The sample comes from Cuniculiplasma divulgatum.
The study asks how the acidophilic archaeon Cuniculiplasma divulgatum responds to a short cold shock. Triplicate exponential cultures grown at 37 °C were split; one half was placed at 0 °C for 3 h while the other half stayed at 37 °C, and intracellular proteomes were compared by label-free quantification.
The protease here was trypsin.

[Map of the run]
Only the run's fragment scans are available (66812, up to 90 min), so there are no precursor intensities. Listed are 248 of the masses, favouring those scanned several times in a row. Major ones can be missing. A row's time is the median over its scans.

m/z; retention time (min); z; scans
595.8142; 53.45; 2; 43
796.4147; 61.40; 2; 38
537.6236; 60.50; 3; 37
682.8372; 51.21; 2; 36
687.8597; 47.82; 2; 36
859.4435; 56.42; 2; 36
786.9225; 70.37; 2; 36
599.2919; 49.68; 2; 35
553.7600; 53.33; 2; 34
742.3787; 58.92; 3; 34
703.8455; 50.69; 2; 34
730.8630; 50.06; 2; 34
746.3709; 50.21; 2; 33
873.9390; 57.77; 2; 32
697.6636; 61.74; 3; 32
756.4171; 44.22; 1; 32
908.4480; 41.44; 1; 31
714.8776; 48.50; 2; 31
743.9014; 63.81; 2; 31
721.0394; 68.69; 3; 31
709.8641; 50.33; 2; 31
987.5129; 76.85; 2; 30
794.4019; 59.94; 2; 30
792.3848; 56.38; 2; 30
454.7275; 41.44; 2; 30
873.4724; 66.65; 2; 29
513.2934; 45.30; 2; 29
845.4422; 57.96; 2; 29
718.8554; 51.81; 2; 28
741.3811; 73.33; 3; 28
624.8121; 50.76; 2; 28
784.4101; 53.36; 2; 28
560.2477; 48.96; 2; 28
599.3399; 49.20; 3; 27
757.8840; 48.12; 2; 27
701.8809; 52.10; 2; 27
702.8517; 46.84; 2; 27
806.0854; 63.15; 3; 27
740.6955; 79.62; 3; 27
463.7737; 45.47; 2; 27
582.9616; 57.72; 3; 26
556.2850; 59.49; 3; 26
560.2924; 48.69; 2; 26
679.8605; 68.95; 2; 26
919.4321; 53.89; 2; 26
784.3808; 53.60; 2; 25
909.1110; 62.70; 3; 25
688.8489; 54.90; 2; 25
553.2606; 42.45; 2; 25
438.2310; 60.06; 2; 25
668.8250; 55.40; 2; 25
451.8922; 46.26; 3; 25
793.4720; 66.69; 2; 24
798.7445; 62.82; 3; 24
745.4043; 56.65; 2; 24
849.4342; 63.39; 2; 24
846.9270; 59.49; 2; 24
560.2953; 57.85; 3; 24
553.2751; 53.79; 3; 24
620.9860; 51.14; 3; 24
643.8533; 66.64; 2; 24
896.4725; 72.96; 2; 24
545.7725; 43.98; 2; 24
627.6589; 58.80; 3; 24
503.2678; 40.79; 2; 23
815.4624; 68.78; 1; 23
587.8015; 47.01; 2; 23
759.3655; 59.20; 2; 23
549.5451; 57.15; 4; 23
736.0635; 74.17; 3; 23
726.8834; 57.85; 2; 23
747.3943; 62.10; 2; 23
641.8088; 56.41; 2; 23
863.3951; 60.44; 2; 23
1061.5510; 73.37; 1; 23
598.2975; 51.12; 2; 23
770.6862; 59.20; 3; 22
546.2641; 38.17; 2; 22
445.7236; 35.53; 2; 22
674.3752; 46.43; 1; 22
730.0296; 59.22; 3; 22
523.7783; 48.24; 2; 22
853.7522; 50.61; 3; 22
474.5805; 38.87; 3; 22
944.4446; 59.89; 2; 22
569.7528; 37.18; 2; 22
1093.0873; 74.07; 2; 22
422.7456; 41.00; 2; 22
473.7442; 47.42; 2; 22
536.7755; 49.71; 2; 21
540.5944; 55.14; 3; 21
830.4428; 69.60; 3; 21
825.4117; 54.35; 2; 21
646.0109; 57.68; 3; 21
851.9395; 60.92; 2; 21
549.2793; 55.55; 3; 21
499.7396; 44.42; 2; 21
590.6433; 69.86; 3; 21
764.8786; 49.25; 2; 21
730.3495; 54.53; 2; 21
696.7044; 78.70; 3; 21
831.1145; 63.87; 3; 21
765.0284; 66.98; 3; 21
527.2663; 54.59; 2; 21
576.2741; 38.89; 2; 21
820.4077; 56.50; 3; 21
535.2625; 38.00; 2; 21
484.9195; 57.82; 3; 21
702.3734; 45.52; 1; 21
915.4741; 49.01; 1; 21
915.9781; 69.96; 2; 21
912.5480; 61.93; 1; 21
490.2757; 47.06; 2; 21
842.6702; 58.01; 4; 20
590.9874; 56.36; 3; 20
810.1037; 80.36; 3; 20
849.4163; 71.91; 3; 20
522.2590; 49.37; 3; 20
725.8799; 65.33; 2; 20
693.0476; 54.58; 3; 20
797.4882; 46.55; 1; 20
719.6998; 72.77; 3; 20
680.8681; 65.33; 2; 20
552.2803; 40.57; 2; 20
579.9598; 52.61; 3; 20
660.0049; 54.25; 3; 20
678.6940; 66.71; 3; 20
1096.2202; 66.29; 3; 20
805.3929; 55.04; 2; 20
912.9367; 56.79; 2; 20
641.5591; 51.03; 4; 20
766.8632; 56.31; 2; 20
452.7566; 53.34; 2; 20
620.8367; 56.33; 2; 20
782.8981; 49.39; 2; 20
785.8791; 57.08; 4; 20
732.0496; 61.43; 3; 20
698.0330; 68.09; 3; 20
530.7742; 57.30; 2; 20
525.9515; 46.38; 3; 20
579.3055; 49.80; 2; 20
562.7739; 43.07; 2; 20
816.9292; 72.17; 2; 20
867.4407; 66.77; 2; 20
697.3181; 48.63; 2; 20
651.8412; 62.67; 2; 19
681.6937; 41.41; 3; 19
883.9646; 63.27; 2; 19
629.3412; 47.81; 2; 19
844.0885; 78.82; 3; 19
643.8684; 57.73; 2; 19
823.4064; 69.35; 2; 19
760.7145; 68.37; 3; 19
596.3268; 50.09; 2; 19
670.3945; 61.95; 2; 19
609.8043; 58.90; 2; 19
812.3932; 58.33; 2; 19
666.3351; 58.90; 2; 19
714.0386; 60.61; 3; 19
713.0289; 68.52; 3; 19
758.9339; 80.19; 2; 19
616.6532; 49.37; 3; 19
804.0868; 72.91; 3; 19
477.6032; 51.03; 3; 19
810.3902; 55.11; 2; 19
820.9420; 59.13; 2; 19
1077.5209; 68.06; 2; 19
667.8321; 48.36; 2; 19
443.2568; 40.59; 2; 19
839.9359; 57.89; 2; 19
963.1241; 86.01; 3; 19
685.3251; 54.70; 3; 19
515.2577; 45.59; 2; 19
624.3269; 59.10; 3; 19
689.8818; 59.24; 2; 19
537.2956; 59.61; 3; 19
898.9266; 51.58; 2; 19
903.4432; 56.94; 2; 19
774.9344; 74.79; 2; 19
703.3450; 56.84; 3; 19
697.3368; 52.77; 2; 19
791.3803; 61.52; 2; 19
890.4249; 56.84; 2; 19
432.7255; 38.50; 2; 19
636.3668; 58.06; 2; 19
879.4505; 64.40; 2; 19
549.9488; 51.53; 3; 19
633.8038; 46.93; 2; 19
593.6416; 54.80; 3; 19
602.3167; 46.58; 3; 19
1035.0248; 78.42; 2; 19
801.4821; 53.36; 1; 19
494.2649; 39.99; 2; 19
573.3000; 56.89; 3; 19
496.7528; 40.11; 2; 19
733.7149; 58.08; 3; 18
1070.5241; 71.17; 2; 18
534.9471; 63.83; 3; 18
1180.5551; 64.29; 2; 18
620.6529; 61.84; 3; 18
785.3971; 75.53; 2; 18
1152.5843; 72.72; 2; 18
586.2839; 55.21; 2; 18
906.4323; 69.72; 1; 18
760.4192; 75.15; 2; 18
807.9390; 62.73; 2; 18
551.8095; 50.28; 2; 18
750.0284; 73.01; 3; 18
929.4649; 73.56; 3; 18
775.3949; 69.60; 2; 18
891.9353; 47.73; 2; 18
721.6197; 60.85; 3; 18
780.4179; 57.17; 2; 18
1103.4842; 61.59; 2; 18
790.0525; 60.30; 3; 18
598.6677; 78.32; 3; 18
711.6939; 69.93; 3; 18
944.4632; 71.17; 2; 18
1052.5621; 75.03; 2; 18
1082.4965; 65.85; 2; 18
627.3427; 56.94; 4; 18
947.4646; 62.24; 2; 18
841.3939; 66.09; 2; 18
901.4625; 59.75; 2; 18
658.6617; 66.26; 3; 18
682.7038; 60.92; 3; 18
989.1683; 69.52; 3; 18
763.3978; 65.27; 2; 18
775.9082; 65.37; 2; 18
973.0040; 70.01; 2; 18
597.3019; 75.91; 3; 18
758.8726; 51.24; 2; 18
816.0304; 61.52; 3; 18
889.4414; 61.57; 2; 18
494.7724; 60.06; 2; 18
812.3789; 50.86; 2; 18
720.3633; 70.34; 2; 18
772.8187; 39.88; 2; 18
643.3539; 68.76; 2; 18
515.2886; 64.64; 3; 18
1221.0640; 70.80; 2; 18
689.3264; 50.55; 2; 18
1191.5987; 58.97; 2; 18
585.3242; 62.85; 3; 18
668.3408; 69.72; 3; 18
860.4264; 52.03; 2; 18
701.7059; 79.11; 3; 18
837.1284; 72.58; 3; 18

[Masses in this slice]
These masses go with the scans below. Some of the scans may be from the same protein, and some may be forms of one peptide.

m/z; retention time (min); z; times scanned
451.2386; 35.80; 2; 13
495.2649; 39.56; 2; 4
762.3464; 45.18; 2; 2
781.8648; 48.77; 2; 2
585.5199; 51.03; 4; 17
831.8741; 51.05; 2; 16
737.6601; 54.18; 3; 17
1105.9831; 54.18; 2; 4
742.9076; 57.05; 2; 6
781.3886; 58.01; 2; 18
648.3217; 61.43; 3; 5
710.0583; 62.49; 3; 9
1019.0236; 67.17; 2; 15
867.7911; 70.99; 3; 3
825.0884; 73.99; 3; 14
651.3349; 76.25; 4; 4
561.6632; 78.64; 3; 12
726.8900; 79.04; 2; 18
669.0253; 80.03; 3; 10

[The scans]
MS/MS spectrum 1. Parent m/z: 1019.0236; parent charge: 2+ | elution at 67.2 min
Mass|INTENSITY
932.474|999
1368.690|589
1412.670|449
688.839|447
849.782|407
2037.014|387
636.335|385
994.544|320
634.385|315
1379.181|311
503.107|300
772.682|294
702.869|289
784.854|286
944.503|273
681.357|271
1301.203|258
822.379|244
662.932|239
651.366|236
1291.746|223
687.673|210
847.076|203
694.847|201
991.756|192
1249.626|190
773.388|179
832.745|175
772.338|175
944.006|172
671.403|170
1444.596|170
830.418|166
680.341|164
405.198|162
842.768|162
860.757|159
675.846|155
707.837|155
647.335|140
Assignment: DSSDNAGVLYAEGTVLALNK
P(correct): 60%
From: Extracellular solute-binding protein (CPM_1618, A0A1N5W649), if the peptide is right
Fragment annotation: {"2037.014": "precursor", "1291.746": "y12"}

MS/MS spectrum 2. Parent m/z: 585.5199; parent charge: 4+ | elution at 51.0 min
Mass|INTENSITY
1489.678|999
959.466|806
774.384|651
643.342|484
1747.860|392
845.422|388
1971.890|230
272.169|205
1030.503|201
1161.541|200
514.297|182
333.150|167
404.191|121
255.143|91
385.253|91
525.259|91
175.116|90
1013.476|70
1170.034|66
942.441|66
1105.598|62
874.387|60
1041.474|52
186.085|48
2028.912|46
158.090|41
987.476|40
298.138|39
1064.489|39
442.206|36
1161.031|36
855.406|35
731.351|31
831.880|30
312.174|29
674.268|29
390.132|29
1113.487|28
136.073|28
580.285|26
Assignment: KGTNFESGDDSTIISLSC[Carbamidomethyl]DHR
P(correct): 90%
From: 2-oxoacid dehydrogenase multienzyme complex, dihydrolipoyl acyltransferase (E2) component (CSP5_0254, A0A1N5SJK6)
Fragment annotation: {"175.116": "y1", "1170.034": "precursor++", "874.387": "y7", "158.090": "y1-NH3", "987.476": "y8", "831.880": "y15++", "312.174": "y2", "674.268": "y5"}

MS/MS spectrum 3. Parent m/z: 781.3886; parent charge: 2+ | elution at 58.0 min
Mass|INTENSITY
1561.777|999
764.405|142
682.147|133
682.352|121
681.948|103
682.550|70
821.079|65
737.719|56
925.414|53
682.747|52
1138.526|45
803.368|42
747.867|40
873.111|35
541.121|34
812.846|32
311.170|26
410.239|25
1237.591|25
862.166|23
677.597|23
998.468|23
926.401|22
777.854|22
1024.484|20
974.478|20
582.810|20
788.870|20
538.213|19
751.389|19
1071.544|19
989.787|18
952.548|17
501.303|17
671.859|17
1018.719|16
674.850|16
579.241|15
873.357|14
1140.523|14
Assignment: NIPVNVVEC[Carbamidomethyl]DFAGK
P(correct): 90%
From: Uncharacterized protein (CPM_1134, A0A1R4A7K8)
Fragment annotation: {"1561.777": "precursor", "925.414": "y8", "1138.526": "y10", "1237.591": "y11", "1024.484": "y9"}

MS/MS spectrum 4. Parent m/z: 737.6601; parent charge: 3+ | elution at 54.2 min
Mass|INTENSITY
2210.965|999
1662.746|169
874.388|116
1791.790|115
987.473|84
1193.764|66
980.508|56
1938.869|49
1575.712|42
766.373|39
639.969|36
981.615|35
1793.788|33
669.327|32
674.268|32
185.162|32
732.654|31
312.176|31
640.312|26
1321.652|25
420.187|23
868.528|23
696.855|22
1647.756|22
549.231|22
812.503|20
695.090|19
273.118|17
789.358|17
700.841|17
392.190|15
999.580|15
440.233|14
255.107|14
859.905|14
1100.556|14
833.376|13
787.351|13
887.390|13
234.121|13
Against scan 2, this peptide measures about 128.09 Da lighter. The peaks in common include that scan's y2, y5, y7 and y8.
Assignment: GTNFESGDDSTIISLSC[Carbamidomethyl]DHR
P(correct): 99%
From: 2-oxoacid dehydrogenase multienzyme complex, dihydrolipoyl acyltransferase (E2) component (CSP5_0254, A0A1N5SJK6)
Fragment annotation: {"2210.965": "precursor", "1662.746": "y15", "874.388": "y7", "1791.790": "y16", "987.473": "y8", "1938.869": "y17", "1575.712": "y14", "674.268": "y5", "312.176": "y2", "420.187": "b4", "549.231": "b5", "273.118": "b3", "255.107": "b3-H2O", "1100.556": "y9", "787.351": "y6", "887.390": "y16-H2O++"}

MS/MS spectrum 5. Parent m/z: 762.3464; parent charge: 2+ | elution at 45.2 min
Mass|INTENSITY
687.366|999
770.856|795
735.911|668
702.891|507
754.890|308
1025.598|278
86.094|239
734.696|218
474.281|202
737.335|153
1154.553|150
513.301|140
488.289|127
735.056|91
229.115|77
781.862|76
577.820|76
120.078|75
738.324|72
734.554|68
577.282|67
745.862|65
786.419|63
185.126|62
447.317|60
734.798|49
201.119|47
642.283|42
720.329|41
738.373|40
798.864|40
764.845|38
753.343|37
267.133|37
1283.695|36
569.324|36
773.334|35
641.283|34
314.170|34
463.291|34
Assignment: LEQSC[Carbamidomethyl]SVGEVMER
P(correct): 60%
From: Sulfur transfer protein involved in thiamine biosynthesis (CPM_0271, A0A1N5SNQ3), if the peptide is right
Fragment annotation: {"86.094": "L/I immonium", "720.329": "y6", "753.343": "precursor-H2O++", "641.283": "y11++"}

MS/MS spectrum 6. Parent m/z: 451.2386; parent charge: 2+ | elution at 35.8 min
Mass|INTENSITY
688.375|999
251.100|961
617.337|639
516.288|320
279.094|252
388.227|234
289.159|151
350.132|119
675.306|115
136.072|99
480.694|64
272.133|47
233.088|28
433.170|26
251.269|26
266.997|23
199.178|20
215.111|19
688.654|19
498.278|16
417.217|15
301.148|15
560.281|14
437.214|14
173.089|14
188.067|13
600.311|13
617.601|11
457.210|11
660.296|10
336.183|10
Assignment: LIDGADAAR
P(correct): 90%
From: 2-oxoacid dehydrogenase multienzyme complex, dihydrolipoyl acyltransferase (E2) component (CSP5_0254, A0A1N5SJK6)
Fragment annotation: {"675.306": "y7", "272.133": "y6-NH3++", "199.178": "a2", "560.281": "y6"}

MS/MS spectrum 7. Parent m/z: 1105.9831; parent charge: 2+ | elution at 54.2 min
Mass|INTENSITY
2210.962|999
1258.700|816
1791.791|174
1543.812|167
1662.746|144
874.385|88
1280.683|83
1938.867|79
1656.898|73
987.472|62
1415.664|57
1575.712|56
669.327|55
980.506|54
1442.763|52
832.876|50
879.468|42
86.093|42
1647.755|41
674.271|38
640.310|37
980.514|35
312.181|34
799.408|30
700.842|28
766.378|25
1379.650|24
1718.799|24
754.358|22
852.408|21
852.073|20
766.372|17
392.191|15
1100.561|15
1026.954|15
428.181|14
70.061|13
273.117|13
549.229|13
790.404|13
The same neutral mass as scan 4, at another charge and at about the same time. Shared peaks include that scan's y5, y7, y8, y9, y14, y15, y16 and y17.
Assignment: GTNFESGDDSTIISLSC[Carbamidomethyl]DHR
P(correct): 99%
From: 2-oxoacid dehydrogenase multienzyme complex, dihydrolipoyl acyltransferase (E2) component (CSP5_0254, A0A1N5SJK6)
Fragment annotation: {"2210.962": "precursor", "1791.791": "y16", "1662.746": "y15", "874.385": "y7", "1938.867": "y17", "987.472": "y8", "1575.712": "y14", "674.271": "y5", "312.181": "y2", "1100.561": "y9", "1026.954": "y18++", "273.117": "b3", "549.229": "b5"}

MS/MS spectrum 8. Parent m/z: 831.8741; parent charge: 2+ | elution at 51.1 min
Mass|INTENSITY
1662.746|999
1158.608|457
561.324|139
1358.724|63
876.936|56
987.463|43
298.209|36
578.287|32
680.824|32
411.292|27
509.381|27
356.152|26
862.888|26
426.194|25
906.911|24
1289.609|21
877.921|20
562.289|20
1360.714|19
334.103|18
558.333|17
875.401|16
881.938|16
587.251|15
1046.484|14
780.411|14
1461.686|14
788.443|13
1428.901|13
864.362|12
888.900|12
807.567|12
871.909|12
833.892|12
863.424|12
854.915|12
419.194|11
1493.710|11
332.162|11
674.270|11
Assignment: SGDDSTIISLSC[Carbamidomethyl]DHR
P(correct): 60%
From: 2-oxoacid dehydrogenase multienzyme complex, dihydrolipoyl acyltransferase (E2) component (CSP5_0254, A0A1N5SJK6), if the peptide is right
Fragment annotation: {"1662.746": "precursor", "987.463": "y8", "674.270": "y5"}

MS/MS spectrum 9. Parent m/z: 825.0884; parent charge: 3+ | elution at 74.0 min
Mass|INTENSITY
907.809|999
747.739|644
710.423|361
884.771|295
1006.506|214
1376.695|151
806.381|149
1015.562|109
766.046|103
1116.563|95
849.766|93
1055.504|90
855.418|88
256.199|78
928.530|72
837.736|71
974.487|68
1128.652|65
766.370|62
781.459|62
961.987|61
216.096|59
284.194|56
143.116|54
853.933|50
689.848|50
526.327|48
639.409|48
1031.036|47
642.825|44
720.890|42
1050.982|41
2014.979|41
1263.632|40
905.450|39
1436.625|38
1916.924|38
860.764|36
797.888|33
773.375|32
Assignment: NGGAILGVIDGFSPLGVETEEDKR
P(correct): 60%
From: Predicted adenosine-specific kinase (CPM_0892, A0A1R4A711), if the peptide is right
Fragment annotation: {"974.487": "y18++", "1031.036": "y19++", "773.375": "y14-H2O++"}

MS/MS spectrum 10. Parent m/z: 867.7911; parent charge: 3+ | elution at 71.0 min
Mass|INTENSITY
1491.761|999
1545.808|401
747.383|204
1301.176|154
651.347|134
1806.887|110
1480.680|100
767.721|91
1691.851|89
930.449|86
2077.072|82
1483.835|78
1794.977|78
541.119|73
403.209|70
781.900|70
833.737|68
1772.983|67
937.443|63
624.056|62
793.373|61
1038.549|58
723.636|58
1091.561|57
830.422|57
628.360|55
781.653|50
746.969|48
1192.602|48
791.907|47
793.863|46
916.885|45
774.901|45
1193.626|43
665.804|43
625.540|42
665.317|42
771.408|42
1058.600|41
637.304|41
Assignment: NGGAILGVIDGFSPLGVETEEDKRK
P(correct): 60%
From: Predicted adenosine-specific kinase (CPM_0892, A0A1R4A711), if the peptide is right
Fragment annotation: {"1301.176": "precursor++", "1806.887": "y16", "1691.851": "y15", "1038.549": "y19++"}

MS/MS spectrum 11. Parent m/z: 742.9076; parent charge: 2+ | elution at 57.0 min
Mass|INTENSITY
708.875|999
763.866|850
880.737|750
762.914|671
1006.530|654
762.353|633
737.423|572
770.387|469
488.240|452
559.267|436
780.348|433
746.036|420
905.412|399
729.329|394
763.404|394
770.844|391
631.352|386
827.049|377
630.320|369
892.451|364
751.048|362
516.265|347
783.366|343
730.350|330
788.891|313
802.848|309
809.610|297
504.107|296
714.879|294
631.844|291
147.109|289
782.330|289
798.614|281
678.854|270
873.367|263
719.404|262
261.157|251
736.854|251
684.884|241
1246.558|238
Assignment: IGIESTVILPEGEK
P(correct): 60%
From: Threonylcarbamoyl-AMP synthase (CSP5_0501, A0A1N5T8X6), if the peptide is right
Fragment annotation: {"559.267": "y5"}

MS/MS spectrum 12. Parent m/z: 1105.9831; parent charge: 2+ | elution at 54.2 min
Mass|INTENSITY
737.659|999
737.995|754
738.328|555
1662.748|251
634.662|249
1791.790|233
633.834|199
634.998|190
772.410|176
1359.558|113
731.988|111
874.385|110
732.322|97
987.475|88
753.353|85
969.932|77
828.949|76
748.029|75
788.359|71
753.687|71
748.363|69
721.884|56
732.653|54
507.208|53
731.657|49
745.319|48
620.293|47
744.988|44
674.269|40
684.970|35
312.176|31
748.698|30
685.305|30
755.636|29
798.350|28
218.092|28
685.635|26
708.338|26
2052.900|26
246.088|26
Same precursor as scan 7 and at about the same time. Shared peaks include scan 7's y2, y5, y7, y8, y15 and y16.
Assignment: GTNFESGDDSTIISLSC[Carbamidomethyl]DHR
P(correct): 90%
From: 2-oxoacid dehydrogenase multienzyme complex, dihydrolipoyl acyltransferase (E2) component (CSP5_0254, A0A1N5SJK6)
Fragment annotation: {"1662.748": "y15", "1791.790": "y16", "874.385": "y7", "987.475": "y8", "969.932": "y17++", "788.359": "y14++", "674.269": "y5", "312.176": "y2", "2052.900": "y18"}

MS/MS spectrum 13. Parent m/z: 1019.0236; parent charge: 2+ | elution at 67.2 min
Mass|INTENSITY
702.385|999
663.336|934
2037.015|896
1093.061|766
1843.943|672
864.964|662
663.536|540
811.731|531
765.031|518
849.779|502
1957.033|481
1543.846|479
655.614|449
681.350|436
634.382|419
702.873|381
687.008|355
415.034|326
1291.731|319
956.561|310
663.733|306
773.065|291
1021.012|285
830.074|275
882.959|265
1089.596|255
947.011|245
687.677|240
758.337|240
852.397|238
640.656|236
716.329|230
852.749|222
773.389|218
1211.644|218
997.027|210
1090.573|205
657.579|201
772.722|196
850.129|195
Assignment: DSSDNAGVLYAEGTVLALNK
P(correct): 60%
Other possibilities: QVFFPLEGENGGWSKLTK [5%]
More than one sequence is compatible with the scan.
From: Extracellular solute-binding protein (CPM_1618, A0A1N5W649), if the peptide is right
Fragment annotation (top candidate): {"2037.015": "precursor", "1291.731": "y12"}

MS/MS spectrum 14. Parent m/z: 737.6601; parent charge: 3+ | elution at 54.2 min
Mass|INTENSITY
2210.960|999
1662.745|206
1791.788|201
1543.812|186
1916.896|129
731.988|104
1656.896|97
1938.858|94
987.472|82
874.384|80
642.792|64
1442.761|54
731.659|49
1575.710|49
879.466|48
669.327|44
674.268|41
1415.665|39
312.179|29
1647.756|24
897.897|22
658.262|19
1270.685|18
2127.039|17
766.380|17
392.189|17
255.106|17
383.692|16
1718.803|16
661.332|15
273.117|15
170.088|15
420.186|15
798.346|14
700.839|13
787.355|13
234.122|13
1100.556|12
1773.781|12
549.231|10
The same precursor as scan 4 and at about the same time. Recurring here: scan 4's y6, y7, y8, y9, y14, y15, y16 and y17.
Assignment: GTNFESGDDSTIISLSC[Carbamidomethyl]DHR
P(correct): 99%
From: 2-oxoacid dehydrogenase multienzyme complex, dihydrolipoyl acyltransferase (E2) component (CSP5_0254, A0A1N5SJK6)
Fragment annotation: {"2210.960": "precursor", "1662.745": "y15", "1791.788": "y16", "731.988": "precursor-NH3+++", "1938.858": "y17", "987.472": "y8", "874.384": "y7", "731.659": "precursor-H2O+++", "1575.710": "y14", "674.268": "y5", "312.179": "y2", "273.117": "b3", "420.186": "b4", "787.355": "y6", "1100.556": "y9", "1773.781": "y16-H2O", "549.231": "b5"}

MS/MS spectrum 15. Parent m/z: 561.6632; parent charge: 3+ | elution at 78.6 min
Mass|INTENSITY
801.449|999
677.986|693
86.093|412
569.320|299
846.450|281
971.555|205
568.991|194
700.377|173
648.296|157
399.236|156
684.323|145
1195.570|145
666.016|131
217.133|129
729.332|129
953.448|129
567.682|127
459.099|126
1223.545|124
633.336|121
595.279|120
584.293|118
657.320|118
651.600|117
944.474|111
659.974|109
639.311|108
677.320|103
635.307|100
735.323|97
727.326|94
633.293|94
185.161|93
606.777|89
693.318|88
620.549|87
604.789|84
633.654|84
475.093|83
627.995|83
Assignment: SLKELVSLISGLNPGR
P(correct): 60%
From: Uncharacterized protein (CPM_1134, A0A1R4A7K8), if the peptide is right
Fragment annotation: {"700.377": "y7"}

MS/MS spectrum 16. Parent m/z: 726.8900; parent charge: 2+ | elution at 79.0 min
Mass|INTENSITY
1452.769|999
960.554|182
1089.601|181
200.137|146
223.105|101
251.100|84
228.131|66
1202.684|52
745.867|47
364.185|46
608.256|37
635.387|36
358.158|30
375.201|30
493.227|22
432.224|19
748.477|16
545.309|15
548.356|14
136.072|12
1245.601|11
Assignment: SYLEDPISFLIR
P(correct): 99%
From: 2-oxoacid dehydrogenase multienzyme complex, dihydrolipoyl acyltransferase (E2) component (CSP5_0254, A0A1N5SJK6)
Fragment annotation: {"1452.769": "precursor", "960.554": "y8", "1089.601": "y9", "223.105": "a2", "251.100": "b2", "1202.684": "y10", "364.185": "b3", "608.256": "b5", "635.387": "y5", "358.158": "internal-LED", "493.227": "b4", "748.477": "y6", "545.309": "y9++", "548.356": "y4"}

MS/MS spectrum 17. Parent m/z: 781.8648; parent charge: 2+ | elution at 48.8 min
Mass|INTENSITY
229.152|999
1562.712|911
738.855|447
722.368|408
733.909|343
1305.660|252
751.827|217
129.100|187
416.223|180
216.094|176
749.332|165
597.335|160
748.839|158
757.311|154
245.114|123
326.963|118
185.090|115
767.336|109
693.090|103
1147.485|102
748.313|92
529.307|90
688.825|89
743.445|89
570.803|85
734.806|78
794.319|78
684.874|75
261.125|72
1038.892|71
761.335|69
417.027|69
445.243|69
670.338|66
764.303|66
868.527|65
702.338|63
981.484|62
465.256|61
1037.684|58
Assignment: ENDSDC[Carbamidomethyl]VTIIPGSR
P(correct): 60%
From: RNA-binding protein snRNP (CPM_0636, A0A1N5TR54), if the peptide is right
Fragment annotation: {"1562.712": "precursor", "416.223": "y4", "216.094": "a2", "1147.485": "b10", "529.307": "y5", "743.445": "y7"}

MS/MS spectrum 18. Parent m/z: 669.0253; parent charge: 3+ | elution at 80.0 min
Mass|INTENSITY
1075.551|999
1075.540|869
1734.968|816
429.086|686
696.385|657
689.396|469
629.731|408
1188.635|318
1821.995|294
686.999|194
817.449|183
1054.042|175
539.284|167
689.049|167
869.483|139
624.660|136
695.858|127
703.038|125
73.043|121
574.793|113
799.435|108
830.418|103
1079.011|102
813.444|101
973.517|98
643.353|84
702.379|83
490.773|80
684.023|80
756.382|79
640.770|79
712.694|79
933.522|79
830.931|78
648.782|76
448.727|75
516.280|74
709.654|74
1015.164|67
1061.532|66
Assignment: ASPLFSTLIPDFNDQVLK
P(correct): 60%
From: CUT1 family ABC transporter substrate-binding component (CPM_1363, A0A1N5VI37), if the peptide is right
Fragment annotation: {"1075.540": "y9", "1188.635": "y10", "817.449": "b8", "799.435": "b8-H2O", "516.280": "b5"}

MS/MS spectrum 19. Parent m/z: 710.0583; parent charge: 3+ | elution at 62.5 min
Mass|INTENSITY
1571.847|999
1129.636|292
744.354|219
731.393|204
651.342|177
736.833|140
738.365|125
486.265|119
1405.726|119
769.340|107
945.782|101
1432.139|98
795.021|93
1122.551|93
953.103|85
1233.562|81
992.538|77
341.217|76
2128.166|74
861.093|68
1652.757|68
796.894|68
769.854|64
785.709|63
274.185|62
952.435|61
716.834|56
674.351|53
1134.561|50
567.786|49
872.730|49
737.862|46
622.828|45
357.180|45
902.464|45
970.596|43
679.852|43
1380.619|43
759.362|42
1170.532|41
Assignment: not identified

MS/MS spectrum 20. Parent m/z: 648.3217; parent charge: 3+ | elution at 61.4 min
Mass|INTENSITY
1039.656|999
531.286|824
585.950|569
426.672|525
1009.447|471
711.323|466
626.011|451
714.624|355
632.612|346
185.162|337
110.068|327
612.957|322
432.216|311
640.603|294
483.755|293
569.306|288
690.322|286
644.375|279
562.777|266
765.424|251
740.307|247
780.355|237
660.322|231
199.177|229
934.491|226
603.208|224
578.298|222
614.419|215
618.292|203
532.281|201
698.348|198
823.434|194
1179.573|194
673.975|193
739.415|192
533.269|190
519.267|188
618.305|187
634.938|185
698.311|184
Assignment: no peptide assigned

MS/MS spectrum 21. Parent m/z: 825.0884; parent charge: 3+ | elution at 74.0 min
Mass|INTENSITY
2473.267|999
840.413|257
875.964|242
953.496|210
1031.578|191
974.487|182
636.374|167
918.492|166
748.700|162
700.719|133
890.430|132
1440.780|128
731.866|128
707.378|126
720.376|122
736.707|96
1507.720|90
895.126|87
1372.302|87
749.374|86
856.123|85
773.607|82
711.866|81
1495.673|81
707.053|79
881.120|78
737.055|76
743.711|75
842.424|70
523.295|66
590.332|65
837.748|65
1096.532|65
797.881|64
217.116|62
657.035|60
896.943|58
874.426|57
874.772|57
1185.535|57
Assignment: NGGAILGVIDGFSPLGVETEEDKR
P(correct): 60%
From: Predicted adenosine-specific kinase (CPM_0892, A0A1R4A711), if the peptide is right
Fragment annotation: {"2473.267": "precursor", "974.487": "y18++"}

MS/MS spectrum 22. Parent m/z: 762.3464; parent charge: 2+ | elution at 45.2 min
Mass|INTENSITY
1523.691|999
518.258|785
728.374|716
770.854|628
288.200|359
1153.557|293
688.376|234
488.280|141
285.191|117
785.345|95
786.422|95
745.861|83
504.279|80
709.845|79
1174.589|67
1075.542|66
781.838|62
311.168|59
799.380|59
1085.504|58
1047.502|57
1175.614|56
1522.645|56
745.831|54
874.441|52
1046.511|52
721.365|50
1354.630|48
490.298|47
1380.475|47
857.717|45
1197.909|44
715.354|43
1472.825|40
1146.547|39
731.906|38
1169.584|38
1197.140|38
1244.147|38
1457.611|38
Assignment: LEQSC[Carbamidomethyl]SVGEVMER
P(correct): 60%
From: Sulfur transfer protein involved in thiamine biosynthesis (CPM_0271, A0A1N5SNQ3), if the peptide is right
Fragment annotation: {"1523.691": "precursor"}

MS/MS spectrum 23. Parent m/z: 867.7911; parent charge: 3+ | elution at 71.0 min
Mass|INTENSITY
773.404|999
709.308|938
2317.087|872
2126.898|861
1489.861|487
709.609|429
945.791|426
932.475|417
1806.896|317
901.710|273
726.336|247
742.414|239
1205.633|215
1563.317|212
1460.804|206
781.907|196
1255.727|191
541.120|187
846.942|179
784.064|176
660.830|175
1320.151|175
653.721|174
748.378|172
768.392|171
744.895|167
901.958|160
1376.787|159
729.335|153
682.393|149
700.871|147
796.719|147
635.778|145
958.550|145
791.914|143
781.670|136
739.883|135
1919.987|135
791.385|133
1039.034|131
Assignment: NGGAILGVIDGFSPLGVETEEDKRK
P(correct): 60%
From: Predicted adenosine-specific kinase (CPM_0892, A0A1R4A711), if the peptide is right
Fragment annotation: {"1806.896": "y16", "682.393": "b8", "700.871": "y12++", "1919.987": "y17"}

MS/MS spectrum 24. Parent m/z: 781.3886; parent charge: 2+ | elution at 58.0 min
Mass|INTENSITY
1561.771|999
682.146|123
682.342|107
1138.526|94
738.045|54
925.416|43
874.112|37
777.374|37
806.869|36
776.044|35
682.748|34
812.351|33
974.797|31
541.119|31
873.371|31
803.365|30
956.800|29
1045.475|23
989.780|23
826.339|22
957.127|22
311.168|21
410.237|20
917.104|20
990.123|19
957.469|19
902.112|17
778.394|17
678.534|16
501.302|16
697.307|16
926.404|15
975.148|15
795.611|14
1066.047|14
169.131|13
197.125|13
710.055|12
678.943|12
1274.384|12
Assignment: NIPVNVVEC[Carbamidomethyl]DFAGK
P(correct): 90%
From: Uncharacterized protein (CPM_1134, A0A1R4A7K8)
Fragment annotation: {"1561.771": "precursor", "1138.526": "y10", "925.416": "y8", "826.339": "y7", "697.307": "y6"}

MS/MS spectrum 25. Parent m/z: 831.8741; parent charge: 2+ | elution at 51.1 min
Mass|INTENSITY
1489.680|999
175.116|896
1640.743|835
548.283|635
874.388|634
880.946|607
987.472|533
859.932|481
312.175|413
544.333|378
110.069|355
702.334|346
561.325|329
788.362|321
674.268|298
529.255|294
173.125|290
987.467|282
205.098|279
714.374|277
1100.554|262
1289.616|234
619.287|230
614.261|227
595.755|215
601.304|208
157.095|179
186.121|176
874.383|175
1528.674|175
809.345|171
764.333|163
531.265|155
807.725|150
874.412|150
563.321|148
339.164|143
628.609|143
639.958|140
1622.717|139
Relative to scan 7, the neutral mass is about 548.22 Da lighter. Recurring here: scan 7's y2, y5, y7, y8 and y9.
Assignment: SGDDSTIISLSC[Carbamidomethyl]DHR
P(correct): 99%
From: 2-oxoacid dehydrogenase multienzyme complex, dihydrolipoyl acyltransferase (E2) component (CSP5_0254, A0A1N5SJK6)
Fragment annotation: {"175.116": "y1", "312.175": "y2", "702.334": "y12++", "788.362": "y14++", "674.268": "y5", "987.467": "y8", "1100.554": "y9", "601.304": "y10++", "874.383": "y7"}

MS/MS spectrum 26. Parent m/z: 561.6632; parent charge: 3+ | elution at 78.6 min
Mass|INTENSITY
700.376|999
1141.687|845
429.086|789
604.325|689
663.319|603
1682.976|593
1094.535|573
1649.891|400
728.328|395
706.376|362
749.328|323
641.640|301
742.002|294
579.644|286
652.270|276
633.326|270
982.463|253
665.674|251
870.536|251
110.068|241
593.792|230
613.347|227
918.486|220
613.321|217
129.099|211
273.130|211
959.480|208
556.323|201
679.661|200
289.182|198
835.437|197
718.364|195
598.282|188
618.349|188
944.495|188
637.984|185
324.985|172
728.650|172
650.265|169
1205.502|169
Assignment: SLKELVSLISGLNPGR
P(correct): 90%
From: Uncharacterized protein (CPM_1134, A0A1R4A7K8)
Fragment annotation: {"700.376": "y7", "1682.976": "precursor", "870.536": "b8", "613.347": "y6", "556.323": "y5"}

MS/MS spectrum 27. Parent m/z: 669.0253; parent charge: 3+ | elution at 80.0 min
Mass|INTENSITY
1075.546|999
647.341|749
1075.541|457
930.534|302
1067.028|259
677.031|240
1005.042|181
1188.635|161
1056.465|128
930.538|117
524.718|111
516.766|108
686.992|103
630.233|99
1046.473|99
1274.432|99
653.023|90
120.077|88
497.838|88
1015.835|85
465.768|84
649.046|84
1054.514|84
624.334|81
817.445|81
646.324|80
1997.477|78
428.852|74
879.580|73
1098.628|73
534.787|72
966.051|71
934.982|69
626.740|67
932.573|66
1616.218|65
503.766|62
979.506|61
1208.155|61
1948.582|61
Assignment: ASPLFSTLIPDFNDQVLK
P(correct): 60%
From: CUT1 family ABC transporter substrate-binding component (CPM_1363, A0A1N5VI37), if the peptide is right
Fragment annotation: {"1075.541": "y9", "930.534": "b9", "1188.635": "y10", "817.445": "b8"}

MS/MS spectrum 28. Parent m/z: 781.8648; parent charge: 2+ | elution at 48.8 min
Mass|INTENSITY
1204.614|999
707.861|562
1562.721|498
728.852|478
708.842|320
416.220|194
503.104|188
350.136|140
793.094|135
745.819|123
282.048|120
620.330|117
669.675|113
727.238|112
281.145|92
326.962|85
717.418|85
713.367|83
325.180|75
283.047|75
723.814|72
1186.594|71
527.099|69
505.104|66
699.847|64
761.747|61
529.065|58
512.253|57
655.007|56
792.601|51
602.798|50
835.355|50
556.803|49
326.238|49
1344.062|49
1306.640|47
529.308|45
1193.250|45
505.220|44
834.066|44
Assignment: ENDSDC[Carbamidomethyl]VTIIPGSR
P(correct): 60%
From: RNA-binding protein snRNP (CPM_0636, A0A1N5TR54), if the peptide is right
Fragment annotation: {"1204.614": "y11", "1562.721": "precursor", "416.220": "y4", "1186.594": "y11-H2O", "602.798": "y11++", "529.308": "y5"}

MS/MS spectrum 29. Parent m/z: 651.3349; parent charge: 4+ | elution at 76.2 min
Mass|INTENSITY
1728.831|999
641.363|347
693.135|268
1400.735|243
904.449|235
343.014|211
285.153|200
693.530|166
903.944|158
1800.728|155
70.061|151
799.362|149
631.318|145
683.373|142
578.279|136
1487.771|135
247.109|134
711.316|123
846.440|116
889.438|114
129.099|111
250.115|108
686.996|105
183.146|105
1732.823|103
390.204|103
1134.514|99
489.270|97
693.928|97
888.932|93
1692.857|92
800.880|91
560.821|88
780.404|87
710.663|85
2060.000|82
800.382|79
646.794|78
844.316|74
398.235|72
Assignment: N[Deamidated]GGAILGVIDGFSPLGVETEEDKRK
P(correct): 50%
From: Predicted adenosine-specific kinase (CPM_0892, A0A1R4A711), if the peptide is right
Fragment annotation: {"1400.735": "y12", "904.449": "y16++ 13C", "903.944": "y16++", "683.373": "b8", "1487.771": "y13", "846.440": "y15++"}

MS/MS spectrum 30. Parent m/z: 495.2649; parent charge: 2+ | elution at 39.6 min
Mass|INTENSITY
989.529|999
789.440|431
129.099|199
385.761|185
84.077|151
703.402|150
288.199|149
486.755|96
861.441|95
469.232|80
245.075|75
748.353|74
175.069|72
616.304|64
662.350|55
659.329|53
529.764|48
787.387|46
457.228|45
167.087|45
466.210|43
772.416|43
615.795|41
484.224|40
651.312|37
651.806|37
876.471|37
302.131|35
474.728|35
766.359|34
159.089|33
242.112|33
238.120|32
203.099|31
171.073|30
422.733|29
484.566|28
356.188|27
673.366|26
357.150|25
Assignment: no reliable match

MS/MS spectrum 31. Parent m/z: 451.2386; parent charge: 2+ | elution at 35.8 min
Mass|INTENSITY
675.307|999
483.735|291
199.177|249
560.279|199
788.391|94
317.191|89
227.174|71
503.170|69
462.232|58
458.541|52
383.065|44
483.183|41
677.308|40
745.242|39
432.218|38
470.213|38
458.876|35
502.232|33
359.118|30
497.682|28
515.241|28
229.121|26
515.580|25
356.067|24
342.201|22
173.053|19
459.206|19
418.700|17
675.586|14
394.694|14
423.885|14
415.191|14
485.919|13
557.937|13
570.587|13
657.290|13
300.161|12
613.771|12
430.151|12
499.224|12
Assignment: LIDGADAAR
P(correct): 99%
From: 2-oxoacid dehydrogenase multienzyme complex, dihydrolipoyl acyltransferase (E2) component (CSP5_0254, A0A1N5SJK6)
Fragment annotation: {"675.307": "y7", "199.177": "a2", "560.279": "y6", "788.391": "y8", "317.191": "y3", "227.174": "b2", "432.218": "y4", "359.118": "internal-DGAD", "342.201": "b3", "173.053": "internal-DG", "394.694": "y8++", "415.191": "y4-NH3", "657.290": "y7-H2O", "300.161": "y3-NH3"}

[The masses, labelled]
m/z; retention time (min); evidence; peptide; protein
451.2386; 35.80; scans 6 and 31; LIDGADAAR; 2-oxoacid dehydrogenase multienzyme complex, dihydrolipoyl acyltransferase (E2) component (A0A1N5SJK6)
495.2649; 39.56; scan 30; unknown; -
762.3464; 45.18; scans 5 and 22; LEQSC[Carbamidomethyl]SVGEVMER (uncertain); Sulfur transfer protein involved in thiamine biosynthesis (A0A1N5SNQ3), if the peptide is right
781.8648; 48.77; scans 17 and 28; ENDSDC[Carbamidomethyl]VTIIPGSR (uncertain); RNA-binding protein snRNP (A0A1N5TR54), if the peptide is right
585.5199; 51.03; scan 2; KGTNFESGDDSTIISLSC[Carbamidomethyl]DHR; 2-oxoacid dehydrogenase multienzyme complex, dihydrolipoyl acyltransferase (E2) component (A0A1N5SJK6)
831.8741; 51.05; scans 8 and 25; SGDDSTIISLSC[Carbamidomethyl]DHR; 2-oxoacid dehydrogenase multienzyme complex, dihydrolipoyl acyltransferase (E2) component (A0A1N5SJK6)
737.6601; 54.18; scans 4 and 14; GTNFESGDDSTIISLSC[Carbamidomethyl]DHR; 2-oxoacid dehydrogenase multienzyme complex, dihydrolipoyl acyltransferase (E2) component (A0A1N5SJK6)
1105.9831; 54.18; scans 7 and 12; GTNFESGDDSTIISLSC[Carbamidomethyl]DHR; 2-oxoacid dehydrogenase multienzyme complex, dihydrolipoyl acyltransferase (E2) component (A0A1N5SJK6)
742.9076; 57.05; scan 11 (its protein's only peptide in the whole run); IGIESTVILPEGEK (uncertain); Threonylcarbamoyl-AMP synthase (A0A1N5T8X6), if the peptide is right (rests on one peptide)
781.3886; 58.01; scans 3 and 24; NIPVNVVEC[Carbamidomethyl]DFAGK; Uncharacterized protein (A0A1R4A7K8)
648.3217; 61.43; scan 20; unknown; -
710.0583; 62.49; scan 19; unknown; -
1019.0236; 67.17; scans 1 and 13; DSSDNAGVLYAEGTVLALNK (uncertain); Extracellular solute-binding protein (A0A1N5W649), if the peptide is right
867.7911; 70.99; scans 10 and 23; NGGAILGVIDGFSPLGVETEEDKRK (uncertain); Predicted adenosine-specific kinase (A0A1R4A711), if the peptide is right
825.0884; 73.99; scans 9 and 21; NGGAILGVIDGFSPLGVETEEDKR (uncertain); Predicted adenosine-specific kinase (A0A1R4A711), if the peptide is right
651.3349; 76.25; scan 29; N[Deamidated]GGAILGVIDGFSPLGVETEEDKRK (only a guess); Predicted adenosine-specific kinase (A0A1R4A711), if the peptide is right
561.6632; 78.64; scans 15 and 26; SLKELVSLISGLNPGR; Uncharacterized protein (A0A1R4A7K8)
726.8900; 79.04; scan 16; SYLEDPISFLIR; 2-oxoacid dehydrogenase multienzyme complex, dihydrolipoyl acyltransferase (E2) component (A0A1N5SJK6)
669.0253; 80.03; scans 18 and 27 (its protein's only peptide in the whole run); ASPLFSTLIPDFNDQVLK (uncertain); CUT1 family ABC transporter substrate-binding component (A0A1N5VI37), if the peptide is right (rests on one peptide)

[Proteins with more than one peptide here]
- Scans 2, 4, 6, 7, 12, 14, 16, 25 and 31: 5 peptides of 2-oxoacid dehydrogenase multienzyme complex, dihydrolipoyl acyltransferase (E2) component (CSP5_0254, A0A1N5SJK6). These scans cover residues 415-444 and 451-462 of its 462 residues. Scan 8 may belong here too.
- Scans 3, 24 and 26: 2 peptides of Uncharacterized protein (CPM_1134, A0A1R4A7K8). These scans cover residues 20-35 and 57-70 of its 175 residues. Scan 15 may belong here too.